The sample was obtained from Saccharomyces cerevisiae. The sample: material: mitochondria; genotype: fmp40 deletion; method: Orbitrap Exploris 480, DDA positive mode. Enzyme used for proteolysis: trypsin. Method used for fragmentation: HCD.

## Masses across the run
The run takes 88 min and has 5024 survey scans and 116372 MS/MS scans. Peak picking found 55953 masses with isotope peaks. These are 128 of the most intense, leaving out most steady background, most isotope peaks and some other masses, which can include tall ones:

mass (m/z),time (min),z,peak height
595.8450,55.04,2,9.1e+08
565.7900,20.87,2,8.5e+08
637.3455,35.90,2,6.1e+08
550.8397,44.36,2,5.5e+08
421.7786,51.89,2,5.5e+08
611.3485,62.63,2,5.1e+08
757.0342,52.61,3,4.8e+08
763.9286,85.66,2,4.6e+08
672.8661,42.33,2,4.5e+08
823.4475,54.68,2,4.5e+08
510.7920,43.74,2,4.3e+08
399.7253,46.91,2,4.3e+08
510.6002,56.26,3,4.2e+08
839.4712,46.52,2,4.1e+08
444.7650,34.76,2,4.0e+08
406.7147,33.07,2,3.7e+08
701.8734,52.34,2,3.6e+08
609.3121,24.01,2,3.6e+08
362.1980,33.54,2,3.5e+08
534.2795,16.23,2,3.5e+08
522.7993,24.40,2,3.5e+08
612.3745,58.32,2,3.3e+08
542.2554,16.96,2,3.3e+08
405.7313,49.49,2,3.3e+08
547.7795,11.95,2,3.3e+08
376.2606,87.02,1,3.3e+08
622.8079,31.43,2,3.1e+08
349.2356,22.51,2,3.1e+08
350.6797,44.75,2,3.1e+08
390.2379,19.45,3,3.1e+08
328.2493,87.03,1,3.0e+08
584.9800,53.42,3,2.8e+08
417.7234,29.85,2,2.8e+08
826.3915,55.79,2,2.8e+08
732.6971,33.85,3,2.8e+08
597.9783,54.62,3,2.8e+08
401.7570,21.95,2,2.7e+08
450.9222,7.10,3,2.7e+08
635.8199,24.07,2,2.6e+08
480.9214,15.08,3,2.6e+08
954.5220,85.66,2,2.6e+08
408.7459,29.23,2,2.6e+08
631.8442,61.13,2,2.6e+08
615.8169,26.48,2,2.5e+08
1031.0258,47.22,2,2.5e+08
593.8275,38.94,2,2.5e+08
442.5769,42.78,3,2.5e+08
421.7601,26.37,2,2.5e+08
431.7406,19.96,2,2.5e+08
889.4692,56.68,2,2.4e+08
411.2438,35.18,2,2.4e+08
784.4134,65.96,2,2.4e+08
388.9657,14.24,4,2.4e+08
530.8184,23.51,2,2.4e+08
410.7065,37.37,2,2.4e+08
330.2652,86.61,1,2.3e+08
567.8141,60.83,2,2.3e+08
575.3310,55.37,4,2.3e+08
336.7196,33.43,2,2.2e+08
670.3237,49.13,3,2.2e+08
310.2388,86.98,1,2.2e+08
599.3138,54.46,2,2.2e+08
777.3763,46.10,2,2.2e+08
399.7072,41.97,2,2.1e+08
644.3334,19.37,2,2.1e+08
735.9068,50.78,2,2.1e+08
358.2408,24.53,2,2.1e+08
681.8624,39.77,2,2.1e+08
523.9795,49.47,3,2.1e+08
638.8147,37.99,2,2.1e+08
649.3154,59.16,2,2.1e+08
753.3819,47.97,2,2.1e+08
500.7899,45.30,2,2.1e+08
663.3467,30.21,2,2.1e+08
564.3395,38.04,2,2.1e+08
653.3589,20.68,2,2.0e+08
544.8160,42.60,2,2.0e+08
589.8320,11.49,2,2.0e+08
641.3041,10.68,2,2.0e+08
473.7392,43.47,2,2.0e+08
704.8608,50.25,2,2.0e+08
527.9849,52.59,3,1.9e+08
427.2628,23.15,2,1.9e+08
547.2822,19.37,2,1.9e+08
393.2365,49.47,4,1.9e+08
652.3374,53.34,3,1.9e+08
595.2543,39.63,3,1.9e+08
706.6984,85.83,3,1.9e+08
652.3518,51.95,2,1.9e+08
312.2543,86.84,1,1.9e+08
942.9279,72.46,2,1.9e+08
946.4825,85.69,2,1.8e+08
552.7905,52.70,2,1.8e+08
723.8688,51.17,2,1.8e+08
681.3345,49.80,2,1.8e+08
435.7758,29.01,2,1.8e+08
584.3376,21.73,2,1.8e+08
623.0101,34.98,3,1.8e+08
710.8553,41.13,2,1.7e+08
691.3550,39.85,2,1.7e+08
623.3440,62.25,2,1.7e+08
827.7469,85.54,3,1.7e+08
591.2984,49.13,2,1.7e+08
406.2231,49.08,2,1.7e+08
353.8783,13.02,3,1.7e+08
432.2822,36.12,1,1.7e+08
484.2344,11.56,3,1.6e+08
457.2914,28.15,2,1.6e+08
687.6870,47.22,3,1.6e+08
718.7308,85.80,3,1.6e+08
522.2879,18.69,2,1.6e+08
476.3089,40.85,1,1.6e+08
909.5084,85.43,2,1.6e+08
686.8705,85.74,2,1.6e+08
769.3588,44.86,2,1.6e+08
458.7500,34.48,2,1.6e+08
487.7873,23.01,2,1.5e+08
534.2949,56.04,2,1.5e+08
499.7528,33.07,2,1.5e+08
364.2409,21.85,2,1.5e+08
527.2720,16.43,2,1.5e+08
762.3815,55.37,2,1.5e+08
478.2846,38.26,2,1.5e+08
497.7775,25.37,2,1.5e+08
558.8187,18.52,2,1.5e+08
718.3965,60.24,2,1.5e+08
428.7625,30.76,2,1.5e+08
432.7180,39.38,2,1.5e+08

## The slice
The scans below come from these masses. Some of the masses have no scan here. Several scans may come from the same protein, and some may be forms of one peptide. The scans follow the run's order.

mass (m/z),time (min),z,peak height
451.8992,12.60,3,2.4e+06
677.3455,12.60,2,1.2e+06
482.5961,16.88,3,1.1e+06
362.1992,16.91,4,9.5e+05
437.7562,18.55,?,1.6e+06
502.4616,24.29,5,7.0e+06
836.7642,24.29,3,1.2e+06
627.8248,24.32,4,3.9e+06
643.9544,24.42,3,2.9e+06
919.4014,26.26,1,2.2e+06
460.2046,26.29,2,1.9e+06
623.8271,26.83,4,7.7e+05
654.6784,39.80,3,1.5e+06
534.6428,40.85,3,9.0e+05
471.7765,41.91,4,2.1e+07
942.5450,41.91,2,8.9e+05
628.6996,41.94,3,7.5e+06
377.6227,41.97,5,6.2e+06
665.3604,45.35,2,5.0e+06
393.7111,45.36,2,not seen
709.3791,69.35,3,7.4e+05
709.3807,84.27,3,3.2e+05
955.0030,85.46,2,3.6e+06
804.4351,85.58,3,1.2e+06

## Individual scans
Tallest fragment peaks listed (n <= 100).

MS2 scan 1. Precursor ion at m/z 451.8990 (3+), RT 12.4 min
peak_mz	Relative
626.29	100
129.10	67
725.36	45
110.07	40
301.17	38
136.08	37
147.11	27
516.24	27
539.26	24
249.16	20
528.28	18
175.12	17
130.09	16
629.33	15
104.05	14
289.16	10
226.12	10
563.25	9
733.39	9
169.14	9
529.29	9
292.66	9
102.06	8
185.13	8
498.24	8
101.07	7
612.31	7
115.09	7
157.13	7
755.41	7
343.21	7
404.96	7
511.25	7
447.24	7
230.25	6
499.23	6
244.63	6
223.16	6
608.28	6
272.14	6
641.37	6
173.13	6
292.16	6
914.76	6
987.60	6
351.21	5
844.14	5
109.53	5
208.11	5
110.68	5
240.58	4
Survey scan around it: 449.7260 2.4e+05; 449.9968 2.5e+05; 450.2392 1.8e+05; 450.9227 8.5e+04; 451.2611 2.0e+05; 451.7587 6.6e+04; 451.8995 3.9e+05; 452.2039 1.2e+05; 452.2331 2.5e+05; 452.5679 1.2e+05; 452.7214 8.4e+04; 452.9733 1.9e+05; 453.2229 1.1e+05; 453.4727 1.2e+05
Interpretation: GDKNTIVSSYNR
Posterior probability: 99%
Runners-up: -
Explained peaks:
ion	m/z
y1	175.12
y2	289.16
y4	539.26
y5	626.29
y6	725.36
b5	516.24
b6	629.33
y2-17	272.14
y5-18	608.28
b6-17	612.31
immonium Y	136.08

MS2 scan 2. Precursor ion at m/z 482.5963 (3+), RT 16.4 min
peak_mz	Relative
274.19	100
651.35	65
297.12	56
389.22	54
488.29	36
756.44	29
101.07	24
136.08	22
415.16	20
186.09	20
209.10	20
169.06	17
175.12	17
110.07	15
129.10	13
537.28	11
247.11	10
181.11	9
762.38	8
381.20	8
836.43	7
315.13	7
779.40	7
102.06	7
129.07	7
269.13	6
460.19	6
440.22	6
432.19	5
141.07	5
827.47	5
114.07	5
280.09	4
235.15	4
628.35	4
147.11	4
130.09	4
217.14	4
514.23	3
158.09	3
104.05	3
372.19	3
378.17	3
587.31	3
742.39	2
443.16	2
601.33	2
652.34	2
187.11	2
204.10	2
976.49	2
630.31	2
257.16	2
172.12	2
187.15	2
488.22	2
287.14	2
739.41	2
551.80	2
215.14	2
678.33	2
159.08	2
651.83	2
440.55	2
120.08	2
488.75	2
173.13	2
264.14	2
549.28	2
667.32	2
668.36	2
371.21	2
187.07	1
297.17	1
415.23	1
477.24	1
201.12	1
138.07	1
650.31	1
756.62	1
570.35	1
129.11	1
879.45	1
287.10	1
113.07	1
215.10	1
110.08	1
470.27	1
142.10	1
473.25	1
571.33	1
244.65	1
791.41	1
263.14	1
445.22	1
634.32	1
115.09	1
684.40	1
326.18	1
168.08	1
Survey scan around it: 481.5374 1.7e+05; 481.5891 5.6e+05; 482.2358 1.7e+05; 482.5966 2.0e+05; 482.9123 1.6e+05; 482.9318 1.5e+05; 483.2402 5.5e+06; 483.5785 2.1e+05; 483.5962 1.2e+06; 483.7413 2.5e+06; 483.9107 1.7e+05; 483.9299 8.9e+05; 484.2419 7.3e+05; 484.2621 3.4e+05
Interpretation: MLKPPHGDGLPQR
Posterior probability: 80%
Runners-up: -
Explained peaks:
ion	m/z
y1	175.12
y4^2	257.16
y5	570.35
y7	742.39
y8	879.45
y8^2	440.22
y9	976.49
y9^2	488.75
y10^2	537.28
y11^2	601.33
b4	470.27
b7^2	381.20
y1-17	158.09
a2	217.14
immonium Q	101.07
immonium M	104.05
immonium H	110.07
immonium R	129.11

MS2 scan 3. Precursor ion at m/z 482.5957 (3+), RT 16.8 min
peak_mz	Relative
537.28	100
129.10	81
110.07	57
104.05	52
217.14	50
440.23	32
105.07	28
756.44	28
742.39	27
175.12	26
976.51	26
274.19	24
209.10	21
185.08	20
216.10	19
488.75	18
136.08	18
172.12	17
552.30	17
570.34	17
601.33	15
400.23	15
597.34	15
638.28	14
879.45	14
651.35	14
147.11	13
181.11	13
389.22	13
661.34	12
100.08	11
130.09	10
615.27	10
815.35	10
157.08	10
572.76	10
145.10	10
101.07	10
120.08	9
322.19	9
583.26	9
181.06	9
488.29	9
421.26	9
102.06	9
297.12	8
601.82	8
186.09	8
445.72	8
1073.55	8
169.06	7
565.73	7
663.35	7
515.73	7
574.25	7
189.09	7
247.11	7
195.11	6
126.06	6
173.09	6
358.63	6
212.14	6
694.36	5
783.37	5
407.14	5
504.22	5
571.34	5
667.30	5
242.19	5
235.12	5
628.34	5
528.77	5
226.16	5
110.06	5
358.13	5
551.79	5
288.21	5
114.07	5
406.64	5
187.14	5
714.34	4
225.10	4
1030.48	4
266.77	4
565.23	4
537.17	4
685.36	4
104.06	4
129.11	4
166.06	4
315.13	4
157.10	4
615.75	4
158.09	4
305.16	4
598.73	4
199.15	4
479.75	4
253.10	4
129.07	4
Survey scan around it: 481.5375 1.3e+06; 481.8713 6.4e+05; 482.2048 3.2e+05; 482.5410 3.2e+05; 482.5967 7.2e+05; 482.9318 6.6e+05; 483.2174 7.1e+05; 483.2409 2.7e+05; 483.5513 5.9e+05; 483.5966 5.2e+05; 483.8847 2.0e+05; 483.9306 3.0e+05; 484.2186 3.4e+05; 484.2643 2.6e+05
Interpretation: MLKPPHGDGLPQR
Posterior probability: 99%
Runners-up: -
Explained peaks:
ion	m/z
y1	175.12
y3	400.23
y5	570.34
y6	685.36
y7	742.39
y8	879.45
y8^2	440.23
y9	976.51
y9^2	488.75
y10	1073.55
y10^2	537.28
y11^2	601.33
y1-17	158.09
y9-18^2	479.75
y10-17^2	528.77
a2	217.14
int(PPHGD)	504.22
immonium Q	101.07
immonium M	104.05
immonium H	110.07
immonium R	129.11

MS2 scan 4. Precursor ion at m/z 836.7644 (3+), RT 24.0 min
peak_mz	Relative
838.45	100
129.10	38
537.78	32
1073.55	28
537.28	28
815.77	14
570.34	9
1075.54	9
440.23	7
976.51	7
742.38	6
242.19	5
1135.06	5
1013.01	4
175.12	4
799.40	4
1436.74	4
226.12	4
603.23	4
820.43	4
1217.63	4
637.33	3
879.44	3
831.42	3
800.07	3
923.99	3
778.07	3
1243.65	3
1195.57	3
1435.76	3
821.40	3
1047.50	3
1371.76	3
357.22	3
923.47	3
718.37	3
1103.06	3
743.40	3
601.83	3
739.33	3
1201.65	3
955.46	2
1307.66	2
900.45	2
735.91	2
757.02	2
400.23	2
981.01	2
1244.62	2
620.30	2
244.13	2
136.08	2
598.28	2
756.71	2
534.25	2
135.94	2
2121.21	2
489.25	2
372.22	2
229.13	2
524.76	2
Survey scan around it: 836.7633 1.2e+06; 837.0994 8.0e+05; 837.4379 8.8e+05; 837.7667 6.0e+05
Against scan 3, the neutral mass is about 1062.51 Da heavier. Recurring here: that scan's y3, y5, y7, y8, y8^2, y9, y10 and y10^2.
Interpretation: LKDKDGNEFM[+15.9949]LKPPHGDGLPQR
Posterior probability: 99%
Runners-up: -
Explained peaks:
ion	m/z
y1	175.12
y3	400.23
y5	570.34
y7	742.38
y8	879.44
y8^2	440.23
y9	976.51
y10	1073.55
y10^2	537.28
y11	1201.65
b2	242.19
b3	357.22
b8	900.45
b9	1047.50
b11	1307.66
b12	1435.76
b12^2	718.37
y10^2 13C	537.78

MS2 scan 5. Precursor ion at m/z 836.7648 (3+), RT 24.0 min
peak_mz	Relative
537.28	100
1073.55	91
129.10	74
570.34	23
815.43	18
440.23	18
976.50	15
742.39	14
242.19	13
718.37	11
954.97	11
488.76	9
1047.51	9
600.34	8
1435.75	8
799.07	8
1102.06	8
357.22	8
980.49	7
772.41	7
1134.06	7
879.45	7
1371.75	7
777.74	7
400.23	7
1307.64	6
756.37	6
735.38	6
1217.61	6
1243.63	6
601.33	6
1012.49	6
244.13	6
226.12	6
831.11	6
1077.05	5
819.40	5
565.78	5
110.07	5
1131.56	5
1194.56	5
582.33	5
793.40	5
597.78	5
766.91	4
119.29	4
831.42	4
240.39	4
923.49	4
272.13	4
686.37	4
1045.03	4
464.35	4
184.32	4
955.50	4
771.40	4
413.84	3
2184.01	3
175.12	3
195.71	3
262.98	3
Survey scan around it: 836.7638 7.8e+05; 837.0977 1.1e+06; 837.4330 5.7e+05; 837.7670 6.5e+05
The same precursor as scan 4 and at about the same time. Shared peaks include that scan's y3, y5, y7, y8, y8^2, y9, y10 and y10^2.
Interpretation: LKDKDGNEFM[+15.9949]LKPPHGDGLPQR
Posterior probability: 98%
Runners-up: -
Explained peaks:
ion	m/z
y1	175.12
y3	400.23
y5	570.34
y7	742.39
y8	879.45
y8^2	440.23
y9	976.50
y9^2	488.76
y10	1073.55
y10^2	537.28
y11^2	601.33
y17^2	954.97
y18^2	1012.49
y20^2	1134.06
y20^3	756.37
y21^3	799.07
b2	242.19
b3	357.22
b5	600.34
b7	771.40
b9	1047.51
b10	1194.56
b10^2	597.78
b11	1307.64
b12	1435.75
b12^2	718.37
b13^2	766.91
b14^2	815.43
y18-64^2	980.49
y20-64^2	1102.06
b5-18	582.33
prec-17^3	831.11
int(PQ)	226.12
int(KD)	244.13
immonium H	110.07

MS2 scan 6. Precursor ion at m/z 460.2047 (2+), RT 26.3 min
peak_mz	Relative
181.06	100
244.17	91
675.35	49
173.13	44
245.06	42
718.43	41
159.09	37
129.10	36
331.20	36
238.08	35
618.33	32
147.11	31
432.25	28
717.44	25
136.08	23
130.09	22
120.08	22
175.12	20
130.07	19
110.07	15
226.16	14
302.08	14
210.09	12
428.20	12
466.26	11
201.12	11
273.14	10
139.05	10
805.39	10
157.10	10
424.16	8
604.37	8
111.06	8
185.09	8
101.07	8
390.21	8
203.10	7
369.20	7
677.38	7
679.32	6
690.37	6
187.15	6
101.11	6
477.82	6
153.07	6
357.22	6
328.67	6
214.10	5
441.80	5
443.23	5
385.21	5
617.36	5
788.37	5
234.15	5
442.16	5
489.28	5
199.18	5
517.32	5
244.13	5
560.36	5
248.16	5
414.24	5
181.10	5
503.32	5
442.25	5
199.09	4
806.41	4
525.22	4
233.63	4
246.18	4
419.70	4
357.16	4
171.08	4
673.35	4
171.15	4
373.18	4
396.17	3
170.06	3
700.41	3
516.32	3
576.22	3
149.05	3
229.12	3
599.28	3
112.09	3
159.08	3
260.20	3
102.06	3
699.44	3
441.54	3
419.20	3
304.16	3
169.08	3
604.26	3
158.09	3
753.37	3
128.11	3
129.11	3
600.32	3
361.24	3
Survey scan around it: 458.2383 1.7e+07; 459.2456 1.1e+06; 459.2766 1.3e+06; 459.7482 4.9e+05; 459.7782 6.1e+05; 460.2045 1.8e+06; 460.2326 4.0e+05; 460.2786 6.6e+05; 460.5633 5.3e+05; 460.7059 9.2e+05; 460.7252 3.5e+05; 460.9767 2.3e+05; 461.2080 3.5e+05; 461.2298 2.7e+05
Interpretation: M[+15.9949]N[-17.0265]GWTSPK
Posterior probability: 90%
Runners-up: -
Explained peaks:
ion	m/z
y1	147.11
y2	244.17
y3	331.20
y4	432.25
y5	618.33
y6	675.35
b2	245.06
b3	302.08
y1-18	129.10
y1-17	130.09
y2-18	226.16
y4-18	414.24
y5-18	600.32
b2-64	181.06
b3-64	238.08
b4-64	424.16
b5-64	525.22
prec-64^2	428.20
immonium K	101.11
immonium W	159.09

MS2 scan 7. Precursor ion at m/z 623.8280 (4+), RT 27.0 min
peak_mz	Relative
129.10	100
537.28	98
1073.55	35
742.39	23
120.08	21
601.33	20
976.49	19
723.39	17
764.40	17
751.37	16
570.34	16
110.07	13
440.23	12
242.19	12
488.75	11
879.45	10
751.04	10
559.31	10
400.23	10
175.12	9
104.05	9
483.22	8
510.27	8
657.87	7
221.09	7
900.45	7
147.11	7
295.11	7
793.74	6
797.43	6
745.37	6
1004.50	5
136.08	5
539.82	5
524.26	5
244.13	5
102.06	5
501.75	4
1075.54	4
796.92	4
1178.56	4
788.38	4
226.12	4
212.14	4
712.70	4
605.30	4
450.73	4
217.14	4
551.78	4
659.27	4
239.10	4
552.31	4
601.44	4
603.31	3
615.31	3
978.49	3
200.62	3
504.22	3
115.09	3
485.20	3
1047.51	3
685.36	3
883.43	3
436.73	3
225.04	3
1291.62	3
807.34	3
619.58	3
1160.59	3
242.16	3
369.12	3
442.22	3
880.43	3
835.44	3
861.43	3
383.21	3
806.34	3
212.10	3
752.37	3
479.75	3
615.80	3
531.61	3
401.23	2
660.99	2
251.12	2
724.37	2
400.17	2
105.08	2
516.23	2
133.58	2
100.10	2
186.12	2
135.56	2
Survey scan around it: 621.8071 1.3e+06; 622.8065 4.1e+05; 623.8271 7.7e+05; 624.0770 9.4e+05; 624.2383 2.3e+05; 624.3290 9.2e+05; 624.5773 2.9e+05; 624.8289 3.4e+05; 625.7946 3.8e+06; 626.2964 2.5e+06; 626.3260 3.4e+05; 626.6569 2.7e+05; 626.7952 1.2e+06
Relative to scan 4, the neutral mass is about 15.99 Da lighter. The peaks in common include that scan's y3, y5, y7, y8, y8^2, y9, y10 and y10^2.
Interpretation: LKDKDGNEFMLKPPHGDGLPQR
Posterior probability: 99%
Runners-up: -
Explained peaks:
ion	m/z
y1	175.12
y3	400.23
y3^2	200.62
y5	570.34
y6	685.36
y7	742.39
y8	879.45
y8^2	440.23
y9	976.49
y9^2	488.75
y10	1073.55
y10^2	537.28
y11^2	601.33
y12^2	657.87
y13^2	723.39
y14^2	796.92
y18^2	1004.50
y19^3	712.70
y20^3	751.04
y21^3	793.74
b2	242.19
b8	900.45
b8^2	450.73
b9	1047.51
b9^2	524.26
b10	1178.56
b11	1291.62
b16^3	603.31
y3-17	383.21
y7-18	724.37
y8-18	861.43
y9-18^2	479.75
b8-17	883.43
b8-17^2	442.22
int(PQ)	226.12
int(KD)	244.13
int(PPHGD)	504.22
immonium E	102.06
immonium M	104.05
immonium H	110.07
immonium F	120.08
y20^3 13C	751.37
y14^2 13C	797.43

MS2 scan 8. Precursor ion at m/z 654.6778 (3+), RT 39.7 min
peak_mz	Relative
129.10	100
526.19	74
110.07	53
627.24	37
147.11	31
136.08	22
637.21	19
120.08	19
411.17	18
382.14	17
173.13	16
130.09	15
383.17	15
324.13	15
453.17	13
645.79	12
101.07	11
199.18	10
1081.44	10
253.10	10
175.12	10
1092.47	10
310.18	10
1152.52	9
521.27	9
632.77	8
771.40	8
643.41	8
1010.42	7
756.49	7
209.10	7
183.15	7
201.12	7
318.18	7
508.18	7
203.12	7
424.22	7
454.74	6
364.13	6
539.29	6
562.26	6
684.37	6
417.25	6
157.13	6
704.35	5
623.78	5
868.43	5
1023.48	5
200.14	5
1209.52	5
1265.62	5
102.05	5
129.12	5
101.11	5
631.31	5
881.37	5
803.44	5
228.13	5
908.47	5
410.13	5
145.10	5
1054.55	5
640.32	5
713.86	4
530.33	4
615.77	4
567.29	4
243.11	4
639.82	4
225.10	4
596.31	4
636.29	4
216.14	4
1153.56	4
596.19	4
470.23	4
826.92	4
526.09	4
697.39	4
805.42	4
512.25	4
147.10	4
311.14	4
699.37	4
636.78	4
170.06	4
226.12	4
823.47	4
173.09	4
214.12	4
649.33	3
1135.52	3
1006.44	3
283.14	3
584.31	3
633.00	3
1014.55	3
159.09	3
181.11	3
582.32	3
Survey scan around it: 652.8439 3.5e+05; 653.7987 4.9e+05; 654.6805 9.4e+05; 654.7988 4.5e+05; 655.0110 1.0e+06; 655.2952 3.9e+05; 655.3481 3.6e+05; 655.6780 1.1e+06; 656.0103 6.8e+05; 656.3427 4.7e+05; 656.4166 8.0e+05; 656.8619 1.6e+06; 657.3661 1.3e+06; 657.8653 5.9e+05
Interpretation: KVNQNLLEDHSFINYK
Posterior probability: 99%
Runners-up: -
Explained peaks:
ion	m/z
y1	147.11
y2	310.18
y3	424.22
y5	684.37
y6	771.40
y7	908.47
y7^2	454.74
y8	1023.48
y8^2	512.25
y9	1152.52
y10	1265.62
b5	584.31
b6	697.39
b9	1054.55
b10^2	596.31
b11^2	639.82
b14^2	826.92
y1-18	129.10
y1-17	130.09
y9-17	1135.52
b5-17	567.29
b11-17^2	631.31
b12-18^2	704.35
a1	101.11
int(EDH-18)	364.13
int(EDH)	382.14
int(NQNL)	470.23
immonium Q	101.07
immonium E	102.05
immonium H	110.07
immonium F	120.08
immonium Y	136.08
b11^2 13C	640.32

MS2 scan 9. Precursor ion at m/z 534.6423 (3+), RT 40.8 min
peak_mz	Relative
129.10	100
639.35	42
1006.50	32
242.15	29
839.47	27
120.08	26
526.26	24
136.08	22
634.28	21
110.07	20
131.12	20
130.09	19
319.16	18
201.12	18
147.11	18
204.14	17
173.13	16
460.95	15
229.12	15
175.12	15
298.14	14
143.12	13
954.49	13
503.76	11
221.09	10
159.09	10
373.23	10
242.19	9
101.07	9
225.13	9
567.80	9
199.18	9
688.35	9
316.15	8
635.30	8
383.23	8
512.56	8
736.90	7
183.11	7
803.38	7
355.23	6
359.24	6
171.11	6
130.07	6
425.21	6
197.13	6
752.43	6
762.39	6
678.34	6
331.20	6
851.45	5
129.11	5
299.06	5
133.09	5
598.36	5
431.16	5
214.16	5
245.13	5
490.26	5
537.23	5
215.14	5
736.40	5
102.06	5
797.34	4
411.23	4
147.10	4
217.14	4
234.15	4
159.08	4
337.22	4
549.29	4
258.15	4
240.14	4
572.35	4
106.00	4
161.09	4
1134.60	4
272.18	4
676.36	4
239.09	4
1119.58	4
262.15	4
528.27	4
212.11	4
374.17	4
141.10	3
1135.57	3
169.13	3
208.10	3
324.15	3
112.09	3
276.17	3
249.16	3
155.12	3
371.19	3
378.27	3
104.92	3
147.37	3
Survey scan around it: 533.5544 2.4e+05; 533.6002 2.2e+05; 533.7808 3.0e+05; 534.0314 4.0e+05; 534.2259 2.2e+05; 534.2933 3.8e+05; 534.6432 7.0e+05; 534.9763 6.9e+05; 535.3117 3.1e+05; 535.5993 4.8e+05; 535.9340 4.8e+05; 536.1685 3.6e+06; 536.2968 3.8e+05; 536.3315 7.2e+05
Interpretation: LQLLKPFKPW[+31.9898]DGK
Posterior probability: 90%
Runners-up: -
Explained peaks:
ion	m/z
y1	147.11
y2	204.14
y3	319.16
y4	537.23
y5	634.28
y6	762.39
y8	1006.50
y8^2	503.76
y9	1134.60
y9^2	567.80
b2	242.15
b3	355.23
y1-18	129.10
y1-17	130.09
y12-17^2	736.40
b2-17	225.13
b3-18	337.22
a2	214.16
int(KPF)	373.23
int(PW[+31.9898]D)	431.16
int(PFKPW[+31.9898])	688.35
immonium Q	101.07
immonium F	120.08
immonium W	159.09
y12-17^2 13C	736.90

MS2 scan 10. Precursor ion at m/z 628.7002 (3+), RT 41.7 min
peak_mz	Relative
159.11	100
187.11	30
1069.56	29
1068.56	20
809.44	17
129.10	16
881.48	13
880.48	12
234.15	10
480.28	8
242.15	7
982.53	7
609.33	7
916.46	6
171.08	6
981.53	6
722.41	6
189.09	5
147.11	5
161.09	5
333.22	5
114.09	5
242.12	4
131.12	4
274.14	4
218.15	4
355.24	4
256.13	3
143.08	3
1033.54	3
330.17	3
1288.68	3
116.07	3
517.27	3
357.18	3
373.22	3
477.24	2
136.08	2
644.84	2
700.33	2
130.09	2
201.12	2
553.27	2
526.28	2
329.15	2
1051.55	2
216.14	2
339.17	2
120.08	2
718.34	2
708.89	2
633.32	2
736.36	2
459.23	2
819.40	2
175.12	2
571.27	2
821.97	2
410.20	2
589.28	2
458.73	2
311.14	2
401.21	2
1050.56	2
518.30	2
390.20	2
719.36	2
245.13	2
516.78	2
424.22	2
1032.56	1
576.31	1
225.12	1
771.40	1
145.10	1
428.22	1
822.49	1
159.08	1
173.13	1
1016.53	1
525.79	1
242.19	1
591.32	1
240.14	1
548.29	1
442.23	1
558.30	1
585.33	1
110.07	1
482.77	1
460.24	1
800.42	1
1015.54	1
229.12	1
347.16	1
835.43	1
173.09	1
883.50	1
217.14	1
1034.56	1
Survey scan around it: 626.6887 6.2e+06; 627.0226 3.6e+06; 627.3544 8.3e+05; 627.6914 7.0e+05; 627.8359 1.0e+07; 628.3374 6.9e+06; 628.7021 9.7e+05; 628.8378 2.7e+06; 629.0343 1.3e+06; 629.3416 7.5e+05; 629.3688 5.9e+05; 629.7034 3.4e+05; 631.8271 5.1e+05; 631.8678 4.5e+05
Relative to scan 9, this peptide measures about 282.17 Da heavier. Recurring here: that scan's b2, b3 and y1. Moved by the same mass, divided by the ion's charge: scan 9's y4 to 819.40 (y7 here), y5 to 916.46 (y8 here), y8 to 1288.68 (y11 here), y8^2 to 644.84 (y11^2 here), y9^2 to 708.89 (y12^2 here).
Interpretation: LQLLKPFKPWDGKDAK
Posterior probability: 90%
Runners-up: -
Explained peaks:
ion	m/z
y1	147.11
y2	218.15
y5	518.30
y6	633.32
y7	819.40
y7^2	410.20
y8	916.46
y8^2	458.73
y11	1288.68
y11^2	644.84
y12^2	708.89
y14^2	821.97
b2	242.15
b3	355.24
y1-18	129.10
y1-17	130.09
y2-17	201.12
b2-17	225.12
immonium F	120.08
y8^2 13C	459.23
Another precursor seems to contribute: SVSTASLEFVSK (2+), giving b2 187.11, y2 234.15, b3 274.14, y3 333.22, y4 480.28, y5 609.33, y6 722.41, y7 809.44, y8 880.48, y9 981.53, y10 1068.56

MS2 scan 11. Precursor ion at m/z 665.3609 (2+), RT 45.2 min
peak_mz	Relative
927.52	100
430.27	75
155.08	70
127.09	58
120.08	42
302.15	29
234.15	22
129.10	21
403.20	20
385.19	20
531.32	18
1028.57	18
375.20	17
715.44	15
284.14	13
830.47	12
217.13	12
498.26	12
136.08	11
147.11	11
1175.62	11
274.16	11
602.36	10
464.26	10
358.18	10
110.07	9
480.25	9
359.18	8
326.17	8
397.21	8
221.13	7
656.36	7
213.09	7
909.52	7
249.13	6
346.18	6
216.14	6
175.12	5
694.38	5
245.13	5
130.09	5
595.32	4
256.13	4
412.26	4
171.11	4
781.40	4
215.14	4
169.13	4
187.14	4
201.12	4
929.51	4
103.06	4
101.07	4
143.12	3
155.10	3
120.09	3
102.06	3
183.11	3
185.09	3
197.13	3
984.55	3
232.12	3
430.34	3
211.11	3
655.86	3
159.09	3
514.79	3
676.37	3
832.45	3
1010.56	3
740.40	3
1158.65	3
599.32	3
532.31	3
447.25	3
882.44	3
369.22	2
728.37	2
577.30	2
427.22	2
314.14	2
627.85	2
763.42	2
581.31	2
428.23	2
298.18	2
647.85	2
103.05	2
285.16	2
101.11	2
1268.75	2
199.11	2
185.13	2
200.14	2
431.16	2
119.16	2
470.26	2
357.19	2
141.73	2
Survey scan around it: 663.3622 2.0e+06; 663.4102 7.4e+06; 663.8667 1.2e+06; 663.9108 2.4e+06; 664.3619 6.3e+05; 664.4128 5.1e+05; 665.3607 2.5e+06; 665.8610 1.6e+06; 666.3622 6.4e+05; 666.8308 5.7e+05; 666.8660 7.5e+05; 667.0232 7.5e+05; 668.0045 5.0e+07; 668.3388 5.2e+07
Interpretation: GPFTPDLATPVSK
Posterior probability: 99%
Runners-up: -
Explained peaks:
ion	m/z
y1	147.11
y2	234.15
y4	430.27
y5	531.32
y6	602.36
y7	715.44
y8	830.47
y9	927.52
y9^2	464.26
y10	1028.57
y10^2	514.79
y11	1175.62
b2	155.08
b3	302.15
b4	403.20
b7	728.37
y1-18	129.10
y1-17	130.09
y2-18	216.14
y4-18	412.26
y9-18	909.52
y10-18	1010.56
y12-18^2	627.85
b3-18	284.14
b4-18	385.19
b8-18	781.40
b9-18	882.44
a2	127.09
a3	274.16
a4	375.20
prec-18^2	656.36
int(PV-28)	169.13
int(TP-28)	171.11
int(PD-28)	185.09
int(LA)	185.13
int(PV)	197.13
int(TP)	199.11
int(PD)	213.09
int(PF-28)	217.13
int(FT-28)	221.13
int(PF)	245.13
int(FT)	249.13
int(TPV)	298.18
int(TPD)	314.14
int(PDL)	326.17
int(PFT)	346.18
int(PDLA)	397.21
int(TPDL)	427.22
int(PDLAT)	498.26
immonium K	101.11
immonium F	120.08

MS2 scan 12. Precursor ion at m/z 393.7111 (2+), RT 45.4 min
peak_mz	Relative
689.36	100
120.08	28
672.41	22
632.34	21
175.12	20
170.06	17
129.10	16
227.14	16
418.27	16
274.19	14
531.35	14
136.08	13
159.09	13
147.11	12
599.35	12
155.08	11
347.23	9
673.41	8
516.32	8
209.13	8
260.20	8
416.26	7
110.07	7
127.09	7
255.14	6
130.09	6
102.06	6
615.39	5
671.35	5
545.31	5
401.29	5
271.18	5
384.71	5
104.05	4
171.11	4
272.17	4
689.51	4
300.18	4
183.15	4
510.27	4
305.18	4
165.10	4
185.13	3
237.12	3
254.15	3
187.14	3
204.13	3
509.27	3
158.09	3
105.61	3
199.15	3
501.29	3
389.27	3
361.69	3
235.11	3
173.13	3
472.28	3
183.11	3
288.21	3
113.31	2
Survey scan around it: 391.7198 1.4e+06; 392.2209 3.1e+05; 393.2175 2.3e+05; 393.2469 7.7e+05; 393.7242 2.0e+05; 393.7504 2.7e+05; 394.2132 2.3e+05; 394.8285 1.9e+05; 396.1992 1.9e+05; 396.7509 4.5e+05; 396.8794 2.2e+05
Interpretation: PGSEQIR
Posterior probability: 99%
Runners-up: -
Explained peaks:
ion	m/z
y1	175.12
y2	288.21
y3	416.26
y4	545.31
y5	632.34
y6	689.36
b2	155.08
y1-17	158.09
y2-17	271.18
y6-18	671.35
a2	127.09
prec-18^2	384.71
immonium E	102.06

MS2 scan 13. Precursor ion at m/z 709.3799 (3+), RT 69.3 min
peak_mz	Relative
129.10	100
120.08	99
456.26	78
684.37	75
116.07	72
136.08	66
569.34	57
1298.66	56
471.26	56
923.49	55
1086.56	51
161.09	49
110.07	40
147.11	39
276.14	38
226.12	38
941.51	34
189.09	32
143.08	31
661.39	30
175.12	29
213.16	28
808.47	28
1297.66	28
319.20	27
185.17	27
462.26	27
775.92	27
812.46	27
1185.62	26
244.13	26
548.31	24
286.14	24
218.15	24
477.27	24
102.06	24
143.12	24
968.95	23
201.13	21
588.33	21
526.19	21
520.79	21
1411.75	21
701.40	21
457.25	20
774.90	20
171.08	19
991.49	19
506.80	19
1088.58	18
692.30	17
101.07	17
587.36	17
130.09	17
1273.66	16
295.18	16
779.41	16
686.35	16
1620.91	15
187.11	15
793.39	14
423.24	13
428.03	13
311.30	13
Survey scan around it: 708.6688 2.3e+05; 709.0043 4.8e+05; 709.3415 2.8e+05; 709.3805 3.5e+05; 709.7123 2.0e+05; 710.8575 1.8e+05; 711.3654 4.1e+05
Interpretation: RAIDLN[+0.9840]KEVYDFLASATAK
Posterior probability: 99%
Runners-up: -
Explained peaks:
ion	m/z
y1	147.11
y2	218.15
y3	319.20
y5	477.27
y6	548.31
y7	661.39
y8	808.47
y9	923.49
y10	1086.56
y11	1185.62
y14^2	779.41
b4	456.26
b5	569.34
b6	684.37
b7	812.46
b8	941.51
b8^2	471.26
b9^2	520.79
y1-18	129.10
y1-17	130.09
y2-17	201.13
y4-17^2	187.11
y12-17	1297.66
b8-18^2	462.26
int(N[+0.9840]K)	244.13
immonium E	102.06
immonium F	120.08
immonium Y	136.08

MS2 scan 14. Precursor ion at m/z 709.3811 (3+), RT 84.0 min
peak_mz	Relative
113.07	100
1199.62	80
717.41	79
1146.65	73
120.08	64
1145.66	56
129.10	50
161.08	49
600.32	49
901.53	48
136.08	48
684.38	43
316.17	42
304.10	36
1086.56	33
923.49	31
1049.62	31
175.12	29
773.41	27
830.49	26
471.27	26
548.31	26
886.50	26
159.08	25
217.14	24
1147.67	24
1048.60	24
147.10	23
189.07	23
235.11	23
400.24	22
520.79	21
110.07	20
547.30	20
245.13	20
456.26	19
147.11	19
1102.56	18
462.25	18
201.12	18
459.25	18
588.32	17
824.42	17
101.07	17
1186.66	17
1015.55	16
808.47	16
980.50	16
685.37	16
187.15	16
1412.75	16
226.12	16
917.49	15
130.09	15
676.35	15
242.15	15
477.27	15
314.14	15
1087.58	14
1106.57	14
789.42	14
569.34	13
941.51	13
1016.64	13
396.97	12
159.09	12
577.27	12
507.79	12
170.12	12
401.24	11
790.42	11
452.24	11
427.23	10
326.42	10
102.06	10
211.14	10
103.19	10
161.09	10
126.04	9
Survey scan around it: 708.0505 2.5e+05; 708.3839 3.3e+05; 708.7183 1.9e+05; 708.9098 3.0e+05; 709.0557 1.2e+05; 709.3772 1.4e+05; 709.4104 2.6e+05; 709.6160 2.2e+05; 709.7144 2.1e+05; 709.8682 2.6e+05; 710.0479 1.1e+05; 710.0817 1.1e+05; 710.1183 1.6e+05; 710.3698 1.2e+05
Same precursor as scan 13, but 15 min later. The peaks in common include that scan's b8^2, b9^2, y1, y5, y6, y8, y9 and y10.
Interpretation: RAIDLN[+0.9840]KEVYDFLASATAK
Posterior probability: 99%
Runners-up: -
Explained peaks:
ion	m/z
y1	147.11
y5	477.27
y6	548.31
y8	808.47
y9	923.49
y9^2	462.25
y10	1086.56
b4	456.26
b5	569.34
b6	684.38
b8	941.51
b8^2	471.27
b9^2	520.79
y1-18	129.10
y1-17	130.09
y2-17	201.12
immonium E	102.06
immonium F	120.08
immonium Y	136.08

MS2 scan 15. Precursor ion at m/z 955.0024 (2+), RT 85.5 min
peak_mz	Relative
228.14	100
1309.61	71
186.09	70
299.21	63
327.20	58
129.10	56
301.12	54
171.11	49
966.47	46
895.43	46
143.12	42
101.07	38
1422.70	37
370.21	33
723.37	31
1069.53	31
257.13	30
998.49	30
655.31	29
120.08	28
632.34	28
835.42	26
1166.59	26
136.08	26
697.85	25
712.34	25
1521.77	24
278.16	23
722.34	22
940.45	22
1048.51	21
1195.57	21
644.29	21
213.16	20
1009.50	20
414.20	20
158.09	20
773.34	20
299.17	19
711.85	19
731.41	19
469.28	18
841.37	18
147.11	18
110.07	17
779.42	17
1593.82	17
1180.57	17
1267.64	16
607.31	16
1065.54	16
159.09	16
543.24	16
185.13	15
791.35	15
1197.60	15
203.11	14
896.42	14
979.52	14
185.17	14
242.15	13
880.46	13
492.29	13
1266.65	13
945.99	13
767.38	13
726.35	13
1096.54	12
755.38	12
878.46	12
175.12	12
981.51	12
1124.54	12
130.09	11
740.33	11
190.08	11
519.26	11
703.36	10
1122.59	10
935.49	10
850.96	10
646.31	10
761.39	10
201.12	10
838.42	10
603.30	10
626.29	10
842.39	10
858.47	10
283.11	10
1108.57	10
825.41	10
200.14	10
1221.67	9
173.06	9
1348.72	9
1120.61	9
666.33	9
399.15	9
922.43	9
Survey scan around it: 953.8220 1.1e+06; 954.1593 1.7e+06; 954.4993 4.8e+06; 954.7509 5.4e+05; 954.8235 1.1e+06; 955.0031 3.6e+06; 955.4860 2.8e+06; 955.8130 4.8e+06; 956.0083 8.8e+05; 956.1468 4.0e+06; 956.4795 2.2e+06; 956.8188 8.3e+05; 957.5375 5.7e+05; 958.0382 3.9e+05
Interpretation: DGQLETFKEFGGIVLANA
Posterior probability: 90%
Runners-up: -
Explained peaks:
ion	m/z
b2	173.06
b3	301.12
b4	414.20
b5	543.24
b6	644.29
b7	791.35
b9	1048.51
b10	1195.57
b12	1309.61
b12^2	655.31
b13	1422.70
b13^2	711.85
b14	1521.77
b14^2	761.39
y2-18	186.09
y3-18	257.13
y4-18	370.21
y13-18	1348.72
b3-18	283.11
b6-18	626.29
b7-18	773.34
b12-18^2	646.31
prec-18^2	945.99
int(GGI)	228.14
int(GQL)	299.17
int(GGIV)	327.20
immonium Q	101.07
immonium F	120.08

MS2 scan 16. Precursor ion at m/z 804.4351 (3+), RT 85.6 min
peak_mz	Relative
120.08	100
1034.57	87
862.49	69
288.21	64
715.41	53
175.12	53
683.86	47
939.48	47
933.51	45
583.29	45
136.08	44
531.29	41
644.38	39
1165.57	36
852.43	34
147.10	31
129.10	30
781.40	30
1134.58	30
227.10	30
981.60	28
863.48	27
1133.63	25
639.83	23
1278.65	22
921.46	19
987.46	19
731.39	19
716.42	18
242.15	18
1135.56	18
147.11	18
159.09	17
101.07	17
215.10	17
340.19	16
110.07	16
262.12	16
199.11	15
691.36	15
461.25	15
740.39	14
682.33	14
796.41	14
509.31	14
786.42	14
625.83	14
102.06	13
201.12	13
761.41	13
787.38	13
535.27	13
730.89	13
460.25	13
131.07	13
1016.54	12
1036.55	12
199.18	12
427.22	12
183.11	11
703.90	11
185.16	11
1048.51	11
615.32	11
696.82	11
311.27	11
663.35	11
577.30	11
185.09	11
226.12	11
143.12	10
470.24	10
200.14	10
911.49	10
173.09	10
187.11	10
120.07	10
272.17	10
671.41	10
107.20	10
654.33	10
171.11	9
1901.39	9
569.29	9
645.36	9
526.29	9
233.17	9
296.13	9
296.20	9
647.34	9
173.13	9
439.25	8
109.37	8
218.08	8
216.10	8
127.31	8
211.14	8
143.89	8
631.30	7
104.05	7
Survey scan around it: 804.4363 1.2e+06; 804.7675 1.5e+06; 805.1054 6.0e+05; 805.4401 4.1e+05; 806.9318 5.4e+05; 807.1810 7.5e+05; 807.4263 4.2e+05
Interpretation: PQTHAFVASPELVTAFAIAGDLR
Posterior probability: 99%
Runners-up: -
Explained peaks:
ion	m/z
y1	175.12
y2	288.21
y4	460.25
y5	531.29
y6	644.38
y7	715.41
y8	862.49
y9	933.51
y10	1034.57
y11	1133.63
b2	226.12
b5	535.27
b6	682.33
b7	781.40
b8	852.43
b9	939.48
b9^2	470.24
b11	1165.57
b11^2	583.29
b12	1278.65
b12^2	639.83
b9-18	921.46
b14-18^2	730.89
int(VA-28)	143.12
int(VA)	171.11
int(TA)	173.09
int(VT-28)	173.13
int(VT-18)	183.11
int(SP)	185.09
int(PE-28)	199.11
int(VT)	201.12
int(PE)	227.10
int(IAG)	242.15
int(PEL)	340.19
int(SPEL)	427.22
immonium Q	101.07
immonium E	102.06
immonium H	110.07
immonium F	120.08
b14-18^2 13C	731.39

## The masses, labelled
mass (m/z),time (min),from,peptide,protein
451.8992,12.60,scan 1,GDKNTIVSSYNR,ACO1
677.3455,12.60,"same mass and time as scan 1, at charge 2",GDKNTIVSSYNR,ACO1
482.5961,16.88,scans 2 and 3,MLKPPHGDGLPQR,ACO1
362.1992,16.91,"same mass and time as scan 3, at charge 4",MLKPPHGDGLPQR,ACO1
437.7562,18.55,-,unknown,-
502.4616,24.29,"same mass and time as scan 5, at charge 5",LKDKDGNEFM[+15.9949]LKPPHGDGLPQR,ACO1
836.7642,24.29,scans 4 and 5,LKDKDGNEFM[+15.9949]LKPPHGDGLPQR,ACO1
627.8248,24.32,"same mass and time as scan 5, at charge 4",LKDKDGNEFM[+15.9949]LKPPHGDGLPQR,ACO1
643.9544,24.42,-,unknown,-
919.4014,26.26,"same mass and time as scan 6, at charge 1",M[+15.9949]N[-17.0265]GWTSPK,ACO1
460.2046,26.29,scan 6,M[+15.9949]N[-17.0265]GWTSPK,ACO1
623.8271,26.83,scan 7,LKDKDGNEFMLKPPHGDGLPQR,ACO1
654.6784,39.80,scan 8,KVNQNLLEDHSFINYK,ACO1
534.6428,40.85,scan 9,LQLLKPFKPW[+31.9898]DGK,ACO1
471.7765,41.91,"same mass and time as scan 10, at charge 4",LQLLKPFKPWDGKDAK,ACO1
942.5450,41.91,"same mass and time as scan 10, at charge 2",LQLLKPFKPWDGKDAK,ACO1
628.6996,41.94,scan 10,LQLLKPFKPWDGKDAK,ACO1
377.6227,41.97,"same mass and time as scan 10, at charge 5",LQLLKPFKPWDGKDAK,ACO1
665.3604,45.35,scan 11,GPFTPDLATPVSK,ACO1
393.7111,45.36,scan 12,PGSEQIR,ACO1 (or a close relative)
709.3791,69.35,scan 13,RAIDLN[+0.9840]KEVYDFLASATAK,ACO1
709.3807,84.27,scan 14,RAIDLN[+0.9840]KEVYDFLASATAK,ACO1
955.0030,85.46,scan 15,DGQLETFKEFGGIVLANA,ACO1
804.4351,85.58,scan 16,PQTHAFVASPELVTAFAIAGDLR,ACO1

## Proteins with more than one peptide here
- Scans 1, 3, 4, 5, 6, 7, 8, 9, 10, 11, 12, 13, 14, 15 and 16: 12 peptides of Aconitate hydratase, mitochondrial (ACO1, P19414). These scans cover residues 27-42, 138-156, 234-241, 348-360, 415-421, 427-444, 460-471, 481-503, 511-532 and 562-577 of its 778 residues. 1 of the peptides could also come from a close relative. Scan 2 may belong here too.